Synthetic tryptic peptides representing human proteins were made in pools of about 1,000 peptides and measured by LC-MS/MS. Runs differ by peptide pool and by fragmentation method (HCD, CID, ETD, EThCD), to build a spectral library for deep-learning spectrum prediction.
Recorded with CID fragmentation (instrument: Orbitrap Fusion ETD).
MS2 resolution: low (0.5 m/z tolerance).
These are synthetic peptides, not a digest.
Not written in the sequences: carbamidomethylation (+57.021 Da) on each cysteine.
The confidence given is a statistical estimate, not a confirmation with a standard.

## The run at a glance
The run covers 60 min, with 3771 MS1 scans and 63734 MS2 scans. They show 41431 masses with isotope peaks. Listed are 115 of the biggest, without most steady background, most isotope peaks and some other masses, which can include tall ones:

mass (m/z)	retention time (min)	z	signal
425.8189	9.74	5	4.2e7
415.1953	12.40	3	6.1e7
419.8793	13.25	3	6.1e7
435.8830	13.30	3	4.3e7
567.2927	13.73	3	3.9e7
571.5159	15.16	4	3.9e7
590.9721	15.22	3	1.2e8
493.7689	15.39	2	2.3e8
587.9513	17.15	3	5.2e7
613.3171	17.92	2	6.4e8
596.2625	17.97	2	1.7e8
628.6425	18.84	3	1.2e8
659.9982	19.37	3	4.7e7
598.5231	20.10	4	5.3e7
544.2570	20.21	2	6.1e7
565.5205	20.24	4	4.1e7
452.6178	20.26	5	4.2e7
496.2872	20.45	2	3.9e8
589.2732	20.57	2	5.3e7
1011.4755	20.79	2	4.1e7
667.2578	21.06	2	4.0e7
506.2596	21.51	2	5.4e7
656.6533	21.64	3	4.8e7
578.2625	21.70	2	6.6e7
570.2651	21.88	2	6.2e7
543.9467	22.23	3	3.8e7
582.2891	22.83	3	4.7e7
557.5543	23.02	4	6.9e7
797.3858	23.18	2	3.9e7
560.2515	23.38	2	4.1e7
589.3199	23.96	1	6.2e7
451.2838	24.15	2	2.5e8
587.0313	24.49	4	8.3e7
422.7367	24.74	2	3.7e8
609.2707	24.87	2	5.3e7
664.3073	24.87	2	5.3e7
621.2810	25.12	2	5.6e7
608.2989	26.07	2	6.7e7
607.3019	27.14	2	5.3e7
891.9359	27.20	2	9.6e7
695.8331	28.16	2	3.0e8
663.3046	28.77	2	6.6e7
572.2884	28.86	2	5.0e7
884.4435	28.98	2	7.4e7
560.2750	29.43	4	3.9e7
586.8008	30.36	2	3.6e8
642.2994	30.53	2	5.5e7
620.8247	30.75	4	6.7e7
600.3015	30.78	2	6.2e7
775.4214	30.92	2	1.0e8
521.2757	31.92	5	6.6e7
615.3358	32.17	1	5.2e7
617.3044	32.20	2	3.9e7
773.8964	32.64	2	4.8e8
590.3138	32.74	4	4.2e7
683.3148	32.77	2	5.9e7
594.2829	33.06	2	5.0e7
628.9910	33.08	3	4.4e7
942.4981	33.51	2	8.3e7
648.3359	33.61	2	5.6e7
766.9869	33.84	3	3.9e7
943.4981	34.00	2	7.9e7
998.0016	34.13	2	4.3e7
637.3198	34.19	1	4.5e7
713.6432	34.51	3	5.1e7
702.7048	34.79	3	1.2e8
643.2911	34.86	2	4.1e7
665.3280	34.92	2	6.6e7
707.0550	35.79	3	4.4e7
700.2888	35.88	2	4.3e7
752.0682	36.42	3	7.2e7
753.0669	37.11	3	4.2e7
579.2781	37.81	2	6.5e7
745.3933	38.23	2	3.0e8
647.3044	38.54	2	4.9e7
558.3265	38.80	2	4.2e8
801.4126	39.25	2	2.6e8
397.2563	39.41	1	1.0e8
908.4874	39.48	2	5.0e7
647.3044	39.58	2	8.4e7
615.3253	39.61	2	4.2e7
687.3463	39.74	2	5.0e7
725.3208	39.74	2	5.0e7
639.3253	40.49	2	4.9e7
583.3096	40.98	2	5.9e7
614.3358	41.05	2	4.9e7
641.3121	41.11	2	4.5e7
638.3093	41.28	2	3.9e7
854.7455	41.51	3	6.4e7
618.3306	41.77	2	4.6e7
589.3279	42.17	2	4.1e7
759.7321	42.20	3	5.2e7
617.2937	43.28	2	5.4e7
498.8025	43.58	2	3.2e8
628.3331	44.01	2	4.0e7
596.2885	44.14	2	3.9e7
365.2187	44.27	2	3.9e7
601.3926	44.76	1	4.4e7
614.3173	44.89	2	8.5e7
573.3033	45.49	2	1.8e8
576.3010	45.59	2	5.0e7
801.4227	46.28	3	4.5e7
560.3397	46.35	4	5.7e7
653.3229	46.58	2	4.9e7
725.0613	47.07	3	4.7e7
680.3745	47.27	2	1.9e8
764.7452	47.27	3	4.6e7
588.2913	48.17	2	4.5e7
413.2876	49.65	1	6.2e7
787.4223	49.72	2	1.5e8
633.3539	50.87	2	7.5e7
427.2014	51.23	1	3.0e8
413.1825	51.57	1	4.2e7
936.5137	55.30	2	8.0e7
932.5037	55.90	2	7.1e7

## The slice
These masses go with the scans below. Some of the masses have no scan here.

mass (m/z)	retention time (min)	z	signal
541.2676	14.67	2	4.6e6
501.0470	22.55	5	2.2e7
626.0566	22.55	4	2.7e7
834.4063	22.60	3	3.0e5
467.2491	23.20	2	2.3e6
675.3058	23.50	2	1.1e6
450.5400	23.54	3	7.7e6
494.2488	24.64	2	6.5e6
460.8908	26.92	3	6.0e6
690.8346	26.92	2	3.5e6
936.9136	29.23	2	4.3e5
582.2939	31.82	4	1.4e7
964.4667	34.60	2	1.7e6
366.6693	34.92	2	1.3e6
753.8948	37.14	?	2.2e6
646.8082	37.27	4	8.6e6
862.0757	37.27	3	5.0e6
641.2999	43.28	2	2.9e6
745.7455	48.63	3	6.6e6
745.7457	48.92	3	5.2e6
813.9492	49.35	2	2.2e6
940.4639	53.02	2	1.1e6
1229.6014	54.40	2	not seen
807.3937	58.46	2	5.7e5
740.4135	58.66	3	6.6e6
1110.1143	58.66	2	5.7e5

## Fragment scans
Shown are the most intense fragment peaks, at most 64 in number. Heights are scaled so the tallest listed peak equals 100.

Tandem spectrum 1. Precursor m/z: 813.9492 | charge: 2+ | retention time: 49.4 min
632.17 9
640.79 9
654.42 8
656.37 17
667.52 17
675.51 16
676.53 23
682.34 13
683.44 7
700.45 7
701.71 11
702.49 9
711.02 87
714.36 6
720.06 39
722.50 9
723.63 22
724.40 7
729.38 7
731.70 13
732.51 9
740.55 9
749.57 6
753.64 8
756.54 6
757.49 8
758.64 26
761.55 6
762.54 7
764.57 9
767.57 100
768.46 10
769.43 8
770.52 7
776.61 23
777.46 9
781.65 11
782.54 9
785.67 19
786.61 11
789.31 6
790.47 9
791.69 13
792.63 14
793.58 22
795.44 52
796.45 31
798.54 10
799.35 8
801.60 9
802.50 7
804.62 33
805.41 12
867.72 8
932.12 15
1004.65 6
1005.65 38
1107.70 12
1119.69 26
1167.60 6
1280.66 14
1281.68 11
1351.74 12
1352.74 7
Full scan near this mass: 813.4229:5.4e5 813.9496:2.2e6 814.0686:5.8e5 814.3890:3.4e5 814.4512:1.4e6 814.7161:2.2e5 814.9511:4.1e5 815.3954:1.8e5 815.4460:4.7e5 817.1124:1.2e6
Call: SLALGTFAHTPALASLG
Conf.: secure, 99%
Other contenders: none close
Interpreted peaks:
b15^2+: 720.06
y8: 729.38
prec-H2O^2+: 804.62
b13: 1280.66
b13 isotope: 1281.68
b14: 1351.74
b14 isotope: 1352.74

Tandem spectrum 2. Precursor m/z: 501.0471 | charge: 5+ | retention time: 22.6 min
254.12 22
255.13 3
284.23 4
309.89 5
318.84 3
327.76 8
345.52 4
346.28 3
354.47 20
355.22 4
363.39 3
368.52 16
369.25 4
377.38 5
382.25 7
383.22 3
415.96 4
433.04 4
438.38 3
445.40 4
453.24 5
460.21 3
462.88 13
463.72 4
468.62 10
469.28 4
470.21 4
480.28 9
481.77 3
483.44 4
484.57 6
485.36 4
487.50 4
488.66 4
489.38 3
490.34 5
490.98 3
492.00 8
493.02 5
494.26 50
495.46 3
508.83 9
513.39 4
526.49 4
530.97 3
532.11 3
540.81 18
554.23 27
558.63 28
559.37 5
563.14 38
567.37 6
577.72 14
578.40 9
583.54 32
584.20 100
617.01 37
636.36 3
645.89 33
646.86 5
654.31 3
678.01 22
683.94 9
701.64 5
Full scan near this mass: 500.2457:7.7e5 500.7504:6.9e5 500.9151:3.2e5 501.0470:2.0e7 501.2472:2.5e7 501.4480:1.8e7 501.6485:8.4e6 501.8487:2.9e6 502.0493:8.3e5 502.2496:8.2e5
Call: RPQANSVESEQKEEWDKDVAR
Conf.: secure, 99%
Other contenders: none close
Interpreted peaks:
b2: 254.12
b3: 382.25
b3 isotope: 383.22
b4: 453.24
y4: 460.21
y11^3+: 468.62
y13^3+ or b10-H2O^2+: 540.81
b5: 567.37
y15^3+: 617.01
y16^3+: 645.89
b6: 654.31
b12^2+: 678.01
y17^3+: 683.94

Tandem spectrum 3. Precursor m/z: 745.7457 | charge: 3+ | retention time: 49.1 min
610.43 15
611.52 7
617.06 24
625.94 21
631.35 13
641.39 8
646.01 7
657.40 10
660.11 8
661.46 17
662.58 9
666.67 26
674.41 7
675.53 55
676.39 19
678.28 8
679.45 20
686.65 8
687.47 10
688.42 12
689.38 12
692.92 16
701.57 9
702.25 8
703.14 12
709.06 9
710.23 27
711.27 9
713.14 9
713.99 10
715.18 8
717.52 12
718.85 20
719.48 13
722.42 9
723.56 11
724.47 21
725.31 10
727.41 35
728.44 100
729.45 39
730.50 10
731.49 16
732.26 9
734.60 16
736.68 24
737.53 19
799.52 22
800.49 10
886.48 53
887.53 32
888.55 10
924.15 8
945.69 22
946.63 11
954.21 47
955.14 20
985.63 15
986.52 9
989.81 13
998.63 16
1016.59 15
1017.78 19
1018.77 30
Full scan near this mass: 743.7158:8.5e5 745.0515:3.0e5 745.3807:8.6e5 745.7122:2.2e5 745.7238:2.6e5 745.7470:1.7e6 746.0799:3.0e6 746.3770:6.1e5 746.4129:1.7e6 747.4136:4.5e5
Call: SLGAPVLHAVASM[+15.9949]VSAPLETLR
Conf.: secure, 99%
Other contenders: none close
Interpreted peaks:
y11^2+ or a7: 610.43
b13^2+: 625.94
y5: 631.35
y12^2+: 646.01
b14^2+: 675.53
y6: 728.44
y6 isotope: 729.45
y7 or y15^2+: 799.52
y8: 886.48
y8 isotope: 887.53
b19^2+: 924.15
y18^2+: 954.21
y9: 985.63
y9 isotope: 986.52
y19^2+: 989.81
b11: 1016.59

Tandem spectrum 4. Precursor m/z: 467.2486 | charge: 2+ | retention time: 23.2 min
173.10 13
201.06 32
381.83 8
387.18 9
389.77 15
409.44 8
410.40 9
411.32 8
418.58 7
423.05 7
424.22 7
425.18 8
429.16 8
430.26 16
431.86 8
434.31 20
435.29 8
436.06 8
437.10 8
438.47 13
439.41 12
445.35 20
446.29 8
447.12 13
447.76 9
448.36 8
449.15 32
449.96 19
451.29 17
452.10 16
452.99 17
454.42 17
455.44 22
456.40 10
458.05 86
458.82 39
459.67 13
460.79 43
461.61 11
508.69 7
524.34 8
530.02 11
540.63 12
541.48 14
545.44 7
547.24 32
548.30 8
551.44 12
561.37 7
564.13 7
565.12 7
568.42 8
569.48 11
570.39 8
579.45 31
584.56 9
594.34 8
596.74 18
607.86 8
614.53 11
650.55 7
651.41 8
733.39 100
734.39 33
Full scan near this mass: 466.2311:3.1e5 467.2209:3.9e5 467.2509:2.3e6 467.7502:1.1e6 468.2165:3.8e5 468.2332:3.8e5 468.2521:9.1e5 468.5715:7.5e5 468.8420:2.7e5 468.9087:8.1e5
Call: AEGEISLSK
Conf.: secure, 98%
Other contenders: none close
Interpreted peaks:
a2: 173.10
b2: 201.06
b4: 387.18
y8^2+: 431.86
y4: 434.31
prec-H2O^2+: 458.05
y5: 547.24
y5 isotope: 548.30
y7: 733.39
y7 isotope: 734.39

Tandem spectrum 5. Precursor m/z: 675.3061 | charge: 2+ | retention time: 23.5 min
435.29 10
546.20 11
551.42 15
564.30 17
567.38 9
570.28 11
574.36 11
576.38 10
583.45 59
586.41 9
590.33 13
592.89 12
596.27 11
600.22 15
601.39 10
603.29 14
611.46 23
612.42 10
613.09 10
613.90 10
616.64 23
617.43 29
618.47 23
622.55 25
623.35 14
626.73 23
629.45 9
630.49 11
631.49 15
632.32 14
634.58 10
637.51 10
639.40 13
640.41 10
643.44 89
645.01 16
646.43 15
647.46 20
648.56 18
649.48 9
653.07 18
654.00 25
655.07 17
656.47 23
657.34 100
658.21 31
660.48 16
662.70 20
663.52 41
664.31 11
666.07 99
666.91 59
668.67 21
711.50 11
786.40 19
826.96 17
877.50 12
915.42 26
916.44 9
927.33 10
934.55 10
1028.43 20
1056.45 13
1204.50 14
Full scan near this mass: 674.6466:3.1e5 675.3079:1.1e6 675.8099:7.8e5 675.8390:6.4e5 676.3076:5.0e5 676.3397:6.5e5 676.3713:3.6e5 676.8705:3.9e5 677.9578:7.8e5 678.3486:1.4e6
Call: PSHLESEFEM[+15.9949]K
Conf.: secure, 98%
Other contenders: none close
Interpreted peaks:
b4: 435.29
b5-H2O: 546.20
b5: 564.30
y4: 570.28
y9^2+: 583.45
prec-H2O^2+: 666.07
y6: 786.40
y7: 915.42
y7 isotope: 916.44
b8: 927.33
y8: 1028.43
b9: 1056.45

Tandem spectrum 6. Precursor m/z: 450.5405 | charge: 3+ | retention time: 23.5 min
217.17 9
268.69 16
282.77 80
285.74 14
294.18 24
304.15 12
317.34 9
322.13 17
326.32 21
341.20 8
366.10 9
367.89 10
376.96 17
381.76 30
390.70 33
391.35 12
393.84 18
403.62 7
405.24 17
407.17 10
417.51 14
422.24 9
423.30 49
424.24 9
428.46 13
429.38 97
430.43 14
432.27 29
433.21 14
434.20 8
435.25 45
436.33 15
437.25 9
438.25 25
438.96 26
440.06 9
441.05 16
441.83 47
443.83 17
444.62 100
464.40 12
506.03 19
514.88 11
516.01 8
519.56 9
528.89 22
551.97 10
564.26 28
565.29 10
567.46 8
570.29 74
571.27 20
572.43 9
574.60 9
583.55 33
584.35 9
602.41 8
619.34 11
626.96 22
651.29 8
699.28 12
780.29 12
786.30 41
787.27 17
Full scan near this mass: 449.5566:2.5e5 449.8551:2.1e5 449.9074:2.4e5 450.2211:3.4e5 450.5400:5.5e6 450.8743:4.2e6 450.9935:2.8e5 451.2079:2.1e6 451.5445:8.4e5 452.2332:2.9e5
Same neutral mass as scan 5, at another charge and at about the same time. Recurring here: scan 5's b4, b5, y4, y6 and y9^2+.
Call: PSHLESEFEM[+15.9949]K
Conf.: secure, 99%
Other contenders: none close
Interpreted peaks:
b5^2+: 282.77
y2: 294.18
b3-H2O: 304.15
b3: 322.13
b6^2+: 326.32
y5-H2O^2+: 341.20
b7-H2O^2+: 381.76
b7^2+: 390.70
y6^2+: 393.84
y3-H2O: 405.24
y3: 423.30
y3 isotope: 424.24
b4: 435.25
b4 isotope: 436.33
prec-H2O^3+: 444.62
b8^2+: 464.40
y8^2+: 514.88
b9^2+: 528.89
b5: 564.26
b5 isotope: 565.29
y4: 570.29
y4 isotope: 571.27
y9^2+: 583.55
b10^2+: 602.41
y10^2+: 626.96
b6: 651.29
y5: 699.28
b7: 780.29
y6: 786.30
y6 isotope: 787.27

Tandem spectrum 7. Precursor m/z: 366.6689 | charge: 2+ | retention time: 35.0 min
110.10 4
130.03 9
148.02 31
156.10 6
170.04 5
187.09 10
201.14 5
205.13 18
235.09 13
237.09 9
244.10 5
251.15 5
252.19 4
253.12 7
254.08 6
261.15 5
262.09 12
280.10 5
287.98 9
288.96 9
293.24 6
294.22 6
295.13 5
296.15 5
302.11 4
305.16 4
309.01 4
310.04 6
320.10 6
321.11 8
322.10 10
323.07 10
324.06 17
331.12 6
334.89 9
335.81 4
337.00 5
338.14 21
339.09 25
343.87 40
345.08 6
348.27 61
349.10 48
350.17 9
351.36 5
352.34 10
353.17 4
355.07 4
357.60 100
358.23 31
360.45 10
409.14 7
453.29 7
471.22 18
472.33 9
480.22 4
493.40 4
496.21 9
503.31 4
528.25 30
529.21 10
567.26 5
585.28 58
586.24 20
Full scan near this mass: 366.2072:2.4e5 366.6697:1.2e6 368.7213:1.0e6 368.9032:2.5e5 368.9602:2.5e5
Call: VHSFGGE
Conf.: secure, 99%
Other contenders: none close
Interpreted peaks:
immonium H: 110.10
y1-H2O: 130.03
y1: 148.02
y2-H2O: 187.09
y2: 205.13
b2: 237.09
y3-H2O: 244.10
y3: 262.09
a3: 296.15
b3: 324.06
prec-H2O^2+: 357.60
y4: 409.14
b4-H2O: 453.29
b4: 471.22
y5: 496.21
b5: 528.25
b5 isotope: 529.21
b6-H2O: 567.26
b6: 585.28
b6 isotope: 586.24

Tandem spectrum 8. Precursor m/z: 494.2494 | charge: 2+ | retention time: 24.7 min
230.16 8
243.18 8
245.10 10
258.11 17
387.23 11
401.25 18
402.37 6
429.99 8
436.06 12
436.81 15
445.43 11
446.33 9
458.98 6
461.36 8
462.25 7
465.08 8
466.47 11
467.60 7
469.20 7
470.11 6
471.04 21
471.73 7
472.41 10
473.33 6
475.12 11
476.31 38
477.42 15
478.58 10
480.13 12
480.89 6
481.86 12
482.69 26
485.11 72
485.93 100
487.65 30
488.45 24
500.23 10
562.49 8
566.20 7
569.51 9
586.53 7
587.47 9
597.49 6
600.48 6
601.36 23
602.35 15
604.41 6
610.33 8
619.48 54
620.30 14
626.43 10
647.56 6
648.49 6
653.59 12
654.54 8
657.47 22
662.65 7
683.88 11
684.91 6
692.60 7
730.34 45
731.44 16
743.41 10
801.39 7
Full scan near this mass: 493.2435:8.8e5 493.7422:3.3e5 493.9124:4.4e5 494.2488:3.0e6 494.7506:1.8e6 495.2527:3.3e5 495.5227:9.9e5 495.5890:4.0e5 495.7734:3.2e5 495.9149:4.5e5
Call: WAETVRPE
Conf.: secure, 99%
Other contenders: none close
Interpreted peaks:
a2: 230.16
y2: 245.10
b2: 258.11
b3: 387.23
y3: 401.25
y3 isotope: 402.37
prec-H2O^2+: 485.11
y4: 500.23
y5: 601.36
y6: 730.34
y6 isotope: 731.44
b6: 743.41
y7: 801.39

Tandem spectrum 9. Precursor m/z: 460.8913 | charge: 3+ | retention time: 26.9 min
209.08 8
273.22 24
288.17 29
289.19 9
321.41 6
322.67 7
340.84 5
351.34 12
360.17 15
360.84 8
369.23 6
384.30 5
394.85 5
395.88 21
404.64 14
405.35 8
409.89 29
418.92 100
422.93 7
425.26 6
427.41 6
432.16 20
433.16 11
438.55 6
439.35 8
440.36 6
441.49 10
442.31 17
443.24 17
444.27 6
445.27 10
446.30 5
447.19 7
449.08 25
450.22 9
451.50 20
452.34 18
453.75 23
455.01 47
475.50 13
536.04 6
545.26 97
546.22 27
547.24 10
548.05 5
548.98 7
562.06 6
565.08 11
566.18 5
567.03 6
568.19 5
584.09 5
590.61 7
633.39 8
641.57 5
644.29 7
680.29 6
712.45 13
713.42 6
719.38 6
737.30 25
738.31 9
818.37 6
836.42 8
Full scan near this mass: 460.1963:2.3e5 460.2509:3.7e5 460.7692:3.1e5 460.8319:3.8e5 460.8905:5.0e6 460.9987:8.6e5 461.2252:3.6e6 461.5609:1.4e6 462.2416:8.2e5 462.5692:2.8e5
Call: HILDGGSGVIM[+15.9949]EH
Conf.: secure, 99%
Other contenders: none close
Interpreted peaks:
y4^2+: 273.22
b6-H2O^2+: 288.17
b7^2+: 340.84
y6^2+: 351.34
b8-H2O^2+: 360.17
b8^2+: 369.23
y7^2+: 394.85
b9-H2O^2+: 409.89
b9^2+: 418.92
y3: 432.16
prec-H2O^3+: 455.01
b10^2+: 475.50
y4: 545.26
y4 isotope: 546.22
b11^2+: 548.98
y5: 644.29
b7: 680.29
b8-H2O: 719.38
b8: 737.30
b8 isotope: 738.31
b9: 836.42

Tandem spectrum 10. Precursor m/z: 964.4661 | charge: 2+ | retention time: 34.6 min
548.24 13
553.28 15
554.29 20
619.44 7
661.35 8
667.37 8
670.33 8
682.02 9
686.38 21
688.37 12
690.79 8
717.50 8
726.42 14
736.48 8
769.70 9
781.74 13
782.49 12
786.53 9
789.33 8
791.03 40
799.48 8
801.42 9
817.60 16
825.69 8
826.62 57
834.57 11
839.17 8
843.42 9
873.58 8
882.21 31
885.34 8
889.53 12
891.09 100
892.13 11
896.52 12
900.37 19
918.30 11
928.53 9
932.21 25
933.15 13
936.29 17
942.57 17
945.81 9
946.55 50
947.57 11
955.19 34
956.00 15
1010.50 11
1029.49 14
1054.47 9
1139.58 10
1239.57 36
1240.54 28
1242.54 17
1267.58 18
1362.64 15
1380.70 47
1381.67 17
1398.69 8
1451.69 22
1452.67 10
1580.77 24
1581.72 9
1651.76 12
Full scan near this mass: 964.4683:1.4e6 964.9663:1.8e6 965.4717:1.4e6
Call: ELSAERPLNEQIAEAEE
Conf.: secure, 99%
Other contenders: none close
Interpreted peaks:
y5: 548.24
y6: 661.35
b6: 686.38
b13-H2O^2+: 717.50
y7: 789.33
b14^2+ or y14-H2O^2+: 791.03
b15^2+: 826.62
y15^2+: 843.42
b16^2+ or y16-H2O^2+: 891.09
b8: 896.52
y8-H2O or y16^2+: 900.37
y8: 918.30
prec-H2O^2+: 955.19
b9: 1010.50
b10: 1139.58
a11: 1239.57
y11: 1242.54
b11: 1267.58
b12-H2O: 1362.64
b12: 1380.70
y12: 1398.69
b13: 1451.69
b13 isotope: 1452.67
b14: 1580.77
b15: 1651.76

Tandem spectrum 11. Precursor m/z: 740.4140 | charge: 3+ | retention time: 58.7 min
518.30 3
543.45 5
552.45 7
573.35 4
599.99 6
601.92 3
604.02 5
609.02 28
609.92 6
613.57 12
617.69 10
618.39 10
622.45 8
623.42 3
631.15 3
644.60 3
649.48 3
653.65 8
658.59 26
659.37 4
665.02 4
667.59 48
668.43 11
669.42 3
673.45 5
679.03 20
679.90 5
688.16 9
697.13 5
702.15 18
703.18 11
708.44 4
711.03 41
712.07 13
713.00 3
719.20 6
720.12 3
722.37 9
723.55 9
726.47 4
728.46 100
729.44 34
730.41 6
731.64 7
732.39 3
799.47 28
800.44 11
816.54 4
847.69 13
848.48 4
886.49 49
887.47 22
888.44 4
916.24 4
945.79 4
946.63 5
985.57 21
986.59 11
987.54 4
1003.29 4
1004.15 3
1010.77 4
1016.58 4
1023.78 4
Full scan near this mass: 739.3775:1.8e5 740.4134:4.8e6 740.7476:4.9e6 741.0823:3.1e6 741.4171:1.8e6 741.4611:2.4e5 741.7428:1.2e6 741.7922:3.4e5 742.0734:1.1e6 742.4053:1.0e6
Compared with scan 3, this peptide measures about 16.00 Da lighter. Shared peaks include scan 3's b11, y6, y8 and y9. Moved by the same mass, divided by the ion's charge: that scan's b13^2+ to 617.69, b14^2+ to 667.59.
Call: SLGAPVLHAVASMVSAPLETLR
Conf.: secure, 99%
Other contenders: none close
Interpreted peaks:
y4: 518.30
b13-H2O^2+: 609.02
b13^2+: 617.69
b14-H2O^2+: 658.59
b14^2+: 667.59
b15-H2O^2+: 702.15
b15^2+: 711.03
y6: 728.46
y6 isotope: 729.44
y7: 799.47
y7 isotope: 800.44
y8: 886.49
y8 isotope: 887.47
y9: 985.57
y9 isotope: 986.59
b11: 1016.58

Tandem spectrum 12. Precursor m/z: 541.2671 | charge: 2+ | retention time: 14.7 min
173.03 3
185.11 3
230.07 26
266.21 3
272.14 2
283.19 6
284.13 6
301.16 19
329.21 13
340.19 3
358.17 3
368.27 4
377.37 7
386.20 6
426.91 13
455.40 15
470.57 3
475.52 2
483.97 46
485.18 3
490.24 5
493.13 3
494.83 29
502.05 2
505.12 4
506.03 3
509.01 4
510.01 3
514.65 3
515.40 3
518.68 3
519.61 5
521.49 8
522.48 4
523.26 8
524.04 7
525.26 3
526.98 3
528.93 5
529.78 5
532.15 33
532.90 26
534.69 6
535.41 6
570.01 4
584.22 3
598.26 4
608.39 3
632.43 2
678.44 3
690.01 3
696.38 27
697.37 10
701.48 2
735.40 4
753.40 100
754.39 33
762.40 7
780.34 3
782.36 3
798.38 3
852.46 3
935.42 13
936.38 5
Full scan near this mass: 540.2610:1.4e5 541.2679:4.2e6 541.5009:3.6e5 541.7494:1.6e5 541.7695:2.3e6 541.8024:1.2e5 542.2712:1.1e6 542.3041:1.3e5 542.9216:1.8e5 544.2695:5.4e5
Call: DGGVGPDTVHK
Conf.: secure, 99%
Other contenders: none close
Interpreted peaks:
b2: 173.03
b3: 230.07
y2-H2O: 266.21
y2: 284.13
a4: 301.16
b4: 329.21
a5: 358.17
b5: 386.20
y8^2+: 426.91
y9^2+: 455.40
y10^2+: 483.97
prec-H2O^2+: 532.15
b7: 598.26
y6-H2O: 678.44
y6: 696.38
y6 isotope: 697.37
y7-H2O: 735.40
y7: 753.40
y7 isotope: 754.39
b9-H2O: 780.34
b9: 798.38
y8: 852.46
b10: 935.42
b10 isotope: 936.38

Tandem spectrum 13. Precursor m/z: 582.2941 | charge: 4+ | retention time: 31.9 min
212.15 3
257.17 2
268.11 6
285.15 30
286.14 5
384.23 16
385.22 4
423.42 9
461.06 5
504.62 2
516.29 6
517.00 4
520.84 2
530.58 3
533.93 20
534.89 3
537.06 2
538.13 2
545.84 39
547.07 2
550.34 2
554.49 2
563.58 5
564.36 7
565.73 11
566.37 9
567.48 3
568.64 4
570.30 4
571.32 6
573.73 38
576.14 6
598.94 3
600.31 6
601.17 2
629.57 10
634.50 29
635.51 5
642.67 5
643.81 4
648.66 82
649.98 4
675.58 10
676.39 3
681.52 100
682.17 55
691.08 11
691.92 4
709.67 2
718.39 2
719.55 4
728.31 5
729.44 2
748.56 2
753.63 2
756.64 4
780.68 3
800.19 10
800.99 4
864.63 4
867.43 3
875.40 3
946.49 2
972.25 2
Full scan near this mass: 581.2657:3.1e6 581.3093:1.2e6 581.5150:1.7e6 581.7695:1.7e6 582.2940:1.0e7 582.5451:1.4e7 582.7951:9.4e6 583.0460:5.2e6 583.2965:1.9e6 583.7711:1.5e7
Call: FHVGSAESMLHVRPGGYTPQR
Conf.: secure, 99%
Other contenders: none close
Interpreted peaks:
a2: 257.17
b2: 285.15
b3: 384.23
b3 isotope: 385.22
y11^3+ or b4-H2O: 423.42
y14^3+: 533.93
y10^2+: 565.73
b11^2+: 598.94
y17^3+: 629.57
y11^2+: 634.50
b12^2+ or y18^3+: 648.66
b19^3+ or y19-H2O^3+: 675.58
y19^3+: 681.52
y12-H2O^2+: 682.17
y12^2+: 691.08
b7: 728.31
b7 isotope: 729.44
y13^2+: 756.64
y14^2+: 800.19
y15^2+: 864.63
y8: 875.40
b9: 946.49

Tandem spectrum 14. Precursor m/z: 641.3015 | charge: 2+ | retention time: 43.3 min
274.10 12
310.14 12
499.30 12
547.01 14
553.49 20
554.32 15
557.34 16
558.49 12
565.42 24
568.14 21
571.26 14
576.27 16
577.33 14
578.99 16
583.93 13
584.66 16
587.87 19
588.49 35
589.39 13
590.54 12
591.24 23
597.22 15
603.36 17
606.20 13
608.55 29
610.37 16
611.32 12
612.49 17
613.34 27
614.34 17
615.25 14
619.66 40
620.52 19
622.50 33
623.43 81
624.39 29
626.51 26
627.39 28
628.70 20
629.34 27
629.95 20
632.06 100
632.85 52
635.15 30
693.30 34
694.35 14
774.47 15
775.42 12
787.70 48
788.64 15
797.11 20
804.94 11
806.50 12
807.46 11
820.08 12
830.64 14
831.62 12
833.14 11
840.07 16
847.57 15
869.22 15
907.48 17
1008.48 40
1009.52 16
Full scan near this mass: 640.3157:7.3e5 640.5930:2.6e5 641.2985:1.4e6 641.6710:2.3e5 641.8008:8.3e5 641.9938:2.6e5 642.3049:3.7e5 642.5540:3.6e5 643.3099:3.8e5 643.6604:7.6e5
Call: CLTTIGHFGFE
Conf.: secure, 98%
Other contenders: none close
Interpreted peaks:
b2: 274.10
y4: 499.30
b5-H2O: 571.26
prec-H2O^2+: 632.06
y6: 693.30
y6 isotope: 694.35
y7: 806.50
y8: 907.48
y9: 1008.48
y9 isotope: 1009.52

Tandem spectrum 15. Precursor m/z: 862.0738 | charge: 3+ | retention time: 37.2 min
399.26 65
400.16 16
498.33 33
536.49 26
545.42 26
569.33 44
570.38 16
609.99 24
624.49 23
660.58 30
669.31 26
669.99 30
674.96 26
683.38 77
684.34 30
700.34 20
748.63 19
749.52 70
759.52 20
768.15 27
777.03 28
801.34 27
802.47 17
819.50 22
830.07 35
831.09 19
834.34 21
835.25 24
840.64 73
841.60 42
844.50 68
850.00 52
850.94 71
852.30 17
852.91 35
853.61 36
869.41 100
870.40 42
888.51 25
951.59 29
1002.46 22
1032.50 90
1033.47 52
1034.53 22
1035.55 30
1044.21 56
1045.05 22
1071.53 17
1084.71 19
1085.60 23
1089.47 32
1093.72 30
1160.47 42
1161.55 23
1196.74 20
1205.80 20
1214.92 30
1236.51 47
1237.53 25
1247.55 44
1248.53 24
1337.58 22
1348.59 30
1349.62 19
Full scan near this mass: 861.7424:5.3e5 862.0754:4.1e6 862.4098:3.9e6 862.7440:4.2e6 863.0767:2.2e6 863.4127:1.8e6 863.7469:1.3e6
Call: RPNANFTSNSFTSQYWNAVSHR
Conf.: secure, 99%
Other contenders: none close
Interpreted peaks:
y3: 399.26
y3 isotope: 400.16
y4: 498.33
b10^2+: 545.42
y5: 569.33
y5 isotope: 570.38
b11-H2O^2+: 609.99
y10^2+: 624.49
b12^2+: 669.31
y11^2+: 674.96
y6: 683.38
y6 isotope: 684.34
b6: 700.34
y12^2+: 748.63
b14^2+: 777.03
b7: 801.34
b7 isotope: 802.47
y7: 869.41
y7 isotope: 870.40
b8: 888.51
b16^2+: 951.59
b9: 1002.46
y8: 1032.50
y8 isotope: 1033.47
b18^2+: 1044.21
b10-H2O: 1071.53
b19-H2O^2+: 1084.71
b10: 1089.47
b19^2+: 1093.72
y9: 1160.47
y9 isotope: 1161.55
b21-H2O^2+: 1196.74
b21^2+ or y21-H2O^2+: 1205.80
y21^2+: 1214.92
b11: 1236.51
b11 isotope: 1237.53
y10: 1247.55
y10 isotope: 1248.53
b12: 1337.58
y11: 1348.59
y11 isotope: 1349.62

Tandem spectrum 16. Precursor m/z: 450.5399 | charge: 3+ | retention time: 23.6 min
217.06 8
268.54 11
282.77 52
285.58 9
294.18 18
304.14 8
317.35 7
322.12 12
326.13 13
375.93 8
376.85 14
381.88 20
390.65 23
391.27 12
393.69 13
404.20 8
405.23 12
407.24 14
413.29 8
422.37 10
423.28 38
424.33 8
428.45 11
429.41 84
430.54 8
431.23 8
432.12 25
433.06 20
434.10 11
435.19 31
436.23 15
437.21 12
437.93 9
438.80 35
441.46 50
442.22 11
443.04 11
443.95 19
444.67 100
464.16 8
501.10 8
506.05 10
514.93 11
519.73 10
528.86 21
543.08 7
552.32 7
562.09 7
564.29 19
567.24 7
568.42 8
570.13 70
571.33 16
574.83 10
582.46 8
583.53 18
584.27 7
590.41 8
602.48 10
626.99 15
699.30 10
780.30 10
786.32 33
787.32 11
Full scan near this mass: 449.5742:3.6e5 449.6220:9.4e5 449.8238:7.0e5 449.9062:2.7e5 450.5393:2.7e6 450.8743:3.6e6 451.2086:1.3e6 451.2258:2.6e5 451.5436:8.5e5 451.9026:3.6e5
The same neutral mass as scan 5, at another charge and at about the same time. The peaks in common include that scan's b4, b5, y4, y6 and y9^2+.
Call: PSHLESEFEM[+15.9949]K
Conf.: secure, 99%
Other contenders: none close
Interpreted peaks:
b5^2+: 282.77
y2: 294.18
b3-H2O: 304.14
b6-H2O^2+: 317.35
b3: 322.12
b6^2+: 326.13
b7^2+: 390.65
y6^2+: 393.69
y3-H2O: 405.23
a4: 407.24
y3: 423.28
y3 isotope: 424.33
b4: 435.19
prec-H2O^3+: 444.67
b8^2+: 464.16
y8^2+: 514.93
b9^2+: 528.86
y4-H2O: 552.32
b5: 564.29
y4: 570.13
y9^2+: 583.53
b10^2+: 602.48
y10^2+: 626.99
y5: 699.30
b7: 780.30
y6: 786.32
y6 isotope: 787.32

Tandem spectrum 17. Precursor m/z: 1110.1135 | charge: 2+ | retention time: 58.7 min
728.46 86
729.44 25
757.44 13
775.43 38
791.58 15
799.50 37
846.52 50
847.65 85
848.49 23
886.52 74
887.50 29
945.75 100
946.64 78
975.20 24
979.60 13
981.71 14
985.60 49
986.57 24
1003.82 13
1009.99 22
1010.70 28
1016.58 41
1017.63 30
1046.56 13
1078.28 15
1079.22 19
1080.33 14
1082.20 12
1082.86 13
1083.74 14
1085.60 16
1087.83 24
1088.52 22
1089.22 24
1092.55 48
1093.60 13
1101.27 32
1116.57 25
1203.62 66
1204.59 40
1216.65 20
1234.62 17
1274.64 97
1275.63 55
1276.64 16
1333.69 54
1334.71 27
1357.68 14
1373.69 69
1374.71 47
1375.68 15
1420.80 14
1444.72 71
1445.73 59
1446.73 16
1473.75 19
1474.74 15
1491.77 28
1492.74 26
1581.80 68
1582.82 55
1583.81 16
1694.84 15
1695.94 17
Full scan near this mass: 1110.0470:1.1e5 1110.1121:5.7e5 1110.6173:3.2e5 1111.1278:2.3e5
The same neutral mass as scan 11, in a different charge state and at about the same time. Recurring here: scan 11's b11, y6, y7, y8 and y9.
Call: SLGAPVLHAVASMVSAPLETLR
Conf.: secure, 99%
Other contenders: none close
Interpreted peaks:
y6: 728.46
y6 isotope: 729.44
b8-H2O: 757.44
b8: 775.43
y15^2+: 791.58
y7: 799.50
b9: 846.52
y8: 886.52
y8 isotope: 887.50
y19^2+: 981.71
y9: 985.60
y9 isotope: 986.57
y20^2+: 1009.99
b11: 1016.58
b11 isotope: 1017.63
b12-H2O: 1085.60
prec-H2O^2+: 1101.27
y10: 1116.57
y11: 1203.62
y11 isotope: 1204.59
b13-H2O: 1216.65
b13: 1234.62
y12: 1274.64
y12 isotope: 1275.63
b14: 1333.69
b14 isotope: 1334.71
y13: 1373.69
y13 isotope: 1374.71
b15: 1420.80
y14: 1444.72
y14 isotope: 1445.73
b16-H2O: 1473.75
b16-H2O isotope: 1474.74
b16: 1491.77
b16 isotope: 1492.74
y15: 1581.80
y15 isotope: 1582.82
y16: 1694.84
y16 isotope: 1695.94

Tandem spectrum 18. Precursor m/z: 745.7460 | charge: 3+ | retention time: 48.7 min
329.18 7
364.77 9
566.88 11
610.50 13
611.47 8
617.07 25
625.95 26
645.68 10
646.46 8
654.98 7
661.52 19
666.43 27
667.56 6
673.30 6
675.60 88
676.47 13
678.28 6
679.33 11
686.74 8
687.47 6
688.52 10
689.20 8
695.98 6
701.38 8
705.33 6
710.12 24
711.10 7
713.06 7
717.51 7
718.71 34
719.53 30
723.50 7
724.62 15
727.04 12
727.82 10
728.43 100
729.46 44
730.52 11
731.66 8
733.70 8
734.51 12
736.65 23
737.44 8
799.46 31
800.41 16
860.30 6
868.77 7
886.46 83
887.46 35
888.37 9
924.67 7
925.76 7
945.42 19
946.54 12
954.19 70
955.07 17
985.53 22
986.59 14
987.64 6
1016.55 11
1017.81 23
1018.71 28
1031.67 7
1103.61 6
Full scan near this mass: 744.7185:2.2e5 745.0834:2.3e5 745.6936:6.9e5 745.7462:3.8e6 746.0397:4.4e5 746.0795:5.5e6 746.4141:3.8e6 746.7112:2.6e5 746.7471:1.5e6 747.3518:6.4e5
Same precursor as scan 3 and at about the same time. Shared peaks include scan 3's b11, b13^2+, b14^2+, y6, y8, y9, y12^2+ and y18^2+.
Call: SLGAPVLHAVASM[+15.9949]VSAPLETLR
Conf.: probable, 90%
Other contenders: none close
Interpreted peaks:
b4: 329.18
y6^2+: 364.77
y10^2+: 566.88
y11^2+: 610.50
b13^2+: 625.95
y12^2+: 645.68
b14-H2O^2+: 666.43
b14^2+: 675.60
y20^3+: 679.33
b15^2+: 718.71
y6: 728.43
y6 isotope: 729.46
y7: 799.46
y7 isotope: 800.41
y8: 886.46
y8 isotope: 887.46
y18^2+: 954.19
y9: 985.53
y9 isotope: 986.59
b11: 1016.55
b12: 1103.61

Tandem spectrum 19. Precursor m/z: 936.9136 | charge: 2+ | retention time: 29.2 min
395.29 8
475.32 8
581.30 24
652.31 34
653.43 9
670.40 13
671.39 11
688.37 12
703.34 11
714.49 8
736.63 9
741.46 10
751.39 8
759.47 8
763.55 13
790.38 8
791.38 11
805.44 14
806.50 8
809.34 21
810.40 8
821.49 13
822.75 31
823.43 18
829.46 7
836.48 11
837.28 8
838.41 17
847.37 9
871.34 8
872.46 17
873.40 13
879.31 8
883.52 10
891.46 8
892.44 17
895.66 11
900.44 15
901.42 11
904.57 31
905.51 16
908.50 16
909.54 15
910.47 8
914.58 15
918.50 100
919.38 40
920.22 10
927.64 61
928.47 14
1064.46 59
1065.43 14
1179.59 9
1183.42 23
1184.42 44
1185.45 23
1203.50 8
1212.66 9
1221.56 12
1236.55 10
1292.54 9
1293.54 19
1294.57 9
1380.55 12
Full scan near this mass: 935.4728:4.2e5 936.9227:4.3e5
Call: EVYTSGGDPESVAGEYGR
Conf.: secure, 99%
Other contenders: none close
Interpreted peaks:
y3: 395.29
b4-H2O: 475.32
y5: 581.30
y6: 652.31
y6 isotope: 653.43
y15^2+: 741.46
y7: 751.39
b8-H2O: 791.38
b8: 809.34
b8 isotope: 810.40
y16^2+: 822.75
y8: 838.41
y17^2+: 872.46
prec-H2O^2+: 927.64
y10: 1064.46
y10 isotope: 1065.43
y11: 1179.59
b12-H2O: 1203.50
b12: 1221.56
y12: 1236.55
b13: 1292.54
y13: 1293.54
y13 isotope: 1294.57
y14: 1380.55

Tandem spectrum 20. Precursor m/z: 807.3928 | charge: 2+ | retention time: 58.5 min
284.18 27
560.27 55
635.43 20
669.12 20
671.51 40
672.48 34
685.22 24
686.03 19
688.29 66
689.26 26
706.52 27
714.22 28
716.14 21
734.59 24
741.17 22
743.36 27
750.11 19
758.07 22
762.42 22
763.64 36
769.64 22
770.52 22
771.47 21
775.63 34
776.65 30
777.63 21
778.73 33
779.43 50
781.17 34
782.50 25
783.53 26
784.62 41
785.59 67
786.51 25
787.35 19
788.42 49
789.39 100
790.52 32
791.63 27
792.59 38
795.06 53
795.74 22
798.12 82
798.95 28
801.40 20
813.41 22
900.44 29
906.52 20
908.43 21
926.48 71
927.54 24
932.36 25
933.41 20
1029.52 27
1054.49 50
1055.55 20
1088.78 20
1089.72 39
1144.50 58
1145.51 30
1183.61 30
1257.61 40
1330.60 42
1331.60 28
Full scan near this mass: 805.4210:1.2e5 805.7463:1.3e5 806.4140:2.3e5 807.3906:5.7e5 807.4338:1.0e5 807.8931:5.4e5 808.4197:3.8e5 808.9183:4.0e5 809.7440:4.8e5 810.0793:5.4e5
Call: DAGLLDEVIQEFHQ
Conf.: secure, 99%
Other contenders: none close
Interpreted peaks:
y2: 284.18
y4: 560.27
y5: 688.29
y5 isotope: 689.26
b7: 714.22
b13^2+: 734.59
y13^2+: 750.11
prec-H2O^2+: 798.12
y6: 801.40
b8: 813.41
y7: 900.44
b9-H2O: 908.43
b9: 926.48
b9 isotope: 927.54
y8: 1029.52
b10: 1054.49
b10 isotope: 1055.55
y9: 1144.50
y9 isotope: 1145.51
b11: 1183.61
y10: 1257.61
b12: 1330.60
b12 isotope: 1331.60

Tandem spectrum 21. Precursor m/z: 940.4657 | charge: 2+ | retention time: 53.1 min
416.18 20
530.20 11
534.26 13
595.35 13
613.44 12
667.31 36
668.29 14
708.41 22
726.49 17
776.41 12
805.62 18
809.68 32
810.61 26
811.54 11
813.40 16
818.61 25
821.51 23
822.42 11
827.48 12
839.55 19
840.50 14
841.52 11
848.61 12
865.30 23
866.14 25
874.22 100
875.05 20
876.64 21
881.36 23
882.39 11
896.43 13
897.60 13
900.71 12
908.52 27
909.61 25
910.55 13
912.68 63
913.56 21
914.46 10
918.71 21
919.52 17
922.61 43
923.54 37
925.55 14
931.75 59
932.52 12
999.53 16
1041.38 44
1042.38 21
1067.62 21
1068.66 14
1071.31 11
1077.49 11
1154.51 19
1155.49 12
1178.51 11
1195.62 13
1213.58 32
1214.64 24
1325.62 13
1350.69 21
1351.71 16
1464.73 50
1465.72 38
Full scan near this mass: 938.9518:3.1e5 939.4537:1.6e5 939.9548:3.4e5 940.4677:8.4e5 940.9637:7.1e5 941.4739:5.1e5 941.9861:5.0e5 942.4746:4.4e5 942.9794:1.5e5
Call: SIAVLELICDVHNPGQD
Conf.: secure, 99%
Other contenders: none close
Interpreted peaks:
y4: 416.18
y5: 530.20
b6-H2O: 595.35
b6: 613.44
y6: 667.31
y6 isotope: 668.29
b7-H2O: 708.41
b7: 726.49
b8-H2O: 821.51
b8-H2O isotope: 822.42
b8: 839.55
b16^2+: 874.22
y8: 881.36
y8 isotope: 882.39
prec-H2O^2+: 931.75
b9: 999.53
y9: 1041.38
y9 isotope: 1042.38
y10: 1154.51
y10 isotope: 1155.49
b11-H2O: 1195.62
b11: 1213.58
b11 isotope: 1214.64
b12: 1350.69
b12 isotope: 1351.71
b13: 1464.73
b13 isotope: 1465.72

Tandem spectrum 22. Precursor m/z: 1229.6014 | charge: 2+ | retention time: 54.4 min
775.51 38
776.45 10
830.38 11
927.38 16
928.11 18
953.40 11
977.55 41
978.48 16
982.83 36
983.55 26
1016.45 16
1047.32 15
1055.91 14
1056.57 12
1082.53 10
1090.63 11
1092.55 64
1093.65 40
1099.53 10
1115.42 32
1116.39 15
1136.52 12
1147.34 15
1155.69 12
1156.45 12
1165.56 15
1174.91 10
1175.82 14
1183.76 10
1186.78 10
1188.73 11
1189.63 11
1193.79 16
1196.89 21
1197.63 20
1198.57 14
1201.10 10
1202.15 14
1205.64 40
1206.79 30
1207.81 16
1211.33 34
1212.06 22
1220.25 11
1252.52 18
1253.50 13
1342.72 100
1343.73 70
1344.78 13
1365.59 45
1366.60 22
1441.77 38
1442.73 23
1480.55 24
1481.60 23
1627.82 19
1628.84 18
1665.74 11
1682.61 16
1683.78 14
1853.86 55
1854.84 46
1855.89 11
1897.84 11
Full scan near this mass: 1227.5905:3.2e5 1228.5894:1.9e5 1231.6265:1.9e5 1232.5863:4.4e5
Call: WCEQPEWVHIDTTPFASLLK via the M+1 peak
Conf.: secure, 99%
Other contenders: none close
Interpreted peaks:
y7: 775.51
y7 isotope: 776.45
b6: 830.38
y16^2+: 927.38
y9: 977.55
y9 isotope: 978.48
b7: 1016.45
y10: 1092.55
y10 isotope: 1093.65
b8: 1115.42
b8 isotope: 1116.39
y11: 1205.64
y11 isotope: 1206.79
prec-H2O^2+: 1220.25
b9: 1252.52
b9 isotope: 1253.50
y12: 1342.72
y12 isotope: 1343.73
b10: 1365.59
b10 isotope: 1366.60
y13: 1441.77
y13 isotope: 1442.73
b11: 1480.55
b11 isotope: 1481.60
y14: 1627.82
y14 isotope: 1628.84
b13-NH3: 1665.74
b13: 1682.61
b13 isotope: 1683.78
y16: 1853.86
y16 isotope: 1854.84

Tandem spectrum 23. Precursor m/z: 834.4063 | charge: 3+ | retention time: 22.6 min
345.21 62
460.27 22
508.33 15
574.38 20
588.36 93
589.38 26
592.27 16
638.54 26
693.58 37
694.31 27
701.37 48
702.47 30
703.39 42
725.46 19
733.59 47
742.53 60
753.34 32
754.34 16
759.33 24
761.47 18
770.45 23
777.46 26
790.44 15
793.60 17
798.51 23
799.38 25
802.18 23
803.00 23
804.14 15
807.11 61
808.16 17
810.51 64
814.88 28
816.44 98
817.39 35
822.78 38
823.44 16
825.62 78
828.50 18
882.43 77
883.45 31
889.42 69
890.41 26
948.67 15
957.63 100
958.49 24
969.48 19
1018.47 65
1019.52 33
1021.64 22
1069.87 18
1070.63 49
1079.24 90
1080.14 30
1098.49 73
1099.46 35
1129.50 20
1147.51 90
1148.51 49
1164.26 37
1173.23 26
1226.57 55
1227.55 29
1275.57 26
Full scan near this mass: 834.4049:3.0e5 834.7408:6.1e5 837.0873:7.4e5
Call: RPQANSVESEQKEEWDKDVAR
Conf.: secure, 99%
Other contenders: none close
Interpreted peaks:
y3: 345.21
y4: 460.27
y9^2+: 574.38
y5: 588.36
y5 isotope: 589.38
y10^2+: 638.54
y6: 703.39
b13^2+: 742.53
b7: 753.34
b7 isotope: 754.34
b14^2+: 807.11
y13^2+: 810.51
prec-H2O^3+: 828.50
b8: 882.43
b8 isotope: 883.45
y7: 889.42
y7 isotope: 890.41
b16-H2O^2+: 948.67
b16^2+: 957.63
b9: 969.48
y8: 1018.47
y8 isotope: 1019.52
b17^2+: 1021.64
b18^2+: 1079.24
b10: 1098.49
b10 isotope: 1099.46
y9-H2O: 1129.50
y9: 1147.51
y9 isotope: 1148.51
b20^2+: 1164.26
y20^2+: 1173.23
b11: 1226.57
b11 isotope: 1227.55
y10: 1275.57

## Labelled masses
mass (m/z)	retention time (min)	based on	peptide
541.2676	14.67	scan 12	DGGVGPDTVHK
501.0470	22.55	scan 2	RPQANSVESEQKEEWDKDVAR
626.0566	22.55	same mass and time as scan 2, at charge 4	RPQANSVESEQKEEWDKDVAR
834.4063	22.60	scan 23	RPQANSVESEQKEEWDKDVAR
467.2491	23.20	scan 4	AEGEISLSK
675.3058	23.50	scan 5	PSHLESEFEM[+15.9949]K
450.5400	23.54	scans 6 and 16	PSHLESEFEM[+15.9949]K
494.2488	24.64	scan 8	WAETVRPE
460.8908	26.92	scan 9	HILDGGSGVIM[+15.9949]EH
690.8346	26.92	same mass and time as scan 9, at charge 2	HILDGGSGVIM[+15.9949]EH
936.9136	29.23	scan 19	EVYTSGGDPESVAGEYGR
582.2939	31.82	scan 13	FHVGSAESMLHVRPGGYTPQR
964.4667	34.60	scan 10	ELSAERPLNEQIAEAEE
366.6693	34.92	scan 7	VHSFGGE
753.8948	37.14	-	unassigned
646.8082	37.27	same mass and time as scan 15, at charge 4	RPNANFTSNSFTSQYWNAVSHR
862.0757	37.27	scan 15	RPNANFTSNSFTSQYWNAVSHR
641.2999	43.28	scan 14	CLTTIGHFGFE
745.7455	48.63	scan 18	SLGAPVLHAVASM[+15.9949]VSAPLETLR
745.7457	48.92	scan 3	SLGAPVLHAVASM[+15.9949]VSAPLETLR
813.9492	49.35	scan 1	SLALGTFAHTPALASLG
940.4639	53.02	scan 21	SIAVLELICDVHNPGQD
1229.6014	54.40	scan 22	WCEQPEWVHIDTTPFASLLK via the M+1 peak
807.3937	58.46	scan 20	DAGLLDEVIQEFHQ
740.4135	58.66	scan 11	SLGAPVLHAVASMVSAPLETLR
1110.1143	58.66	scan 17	SLGAPVLHAVASMVSAPLETLR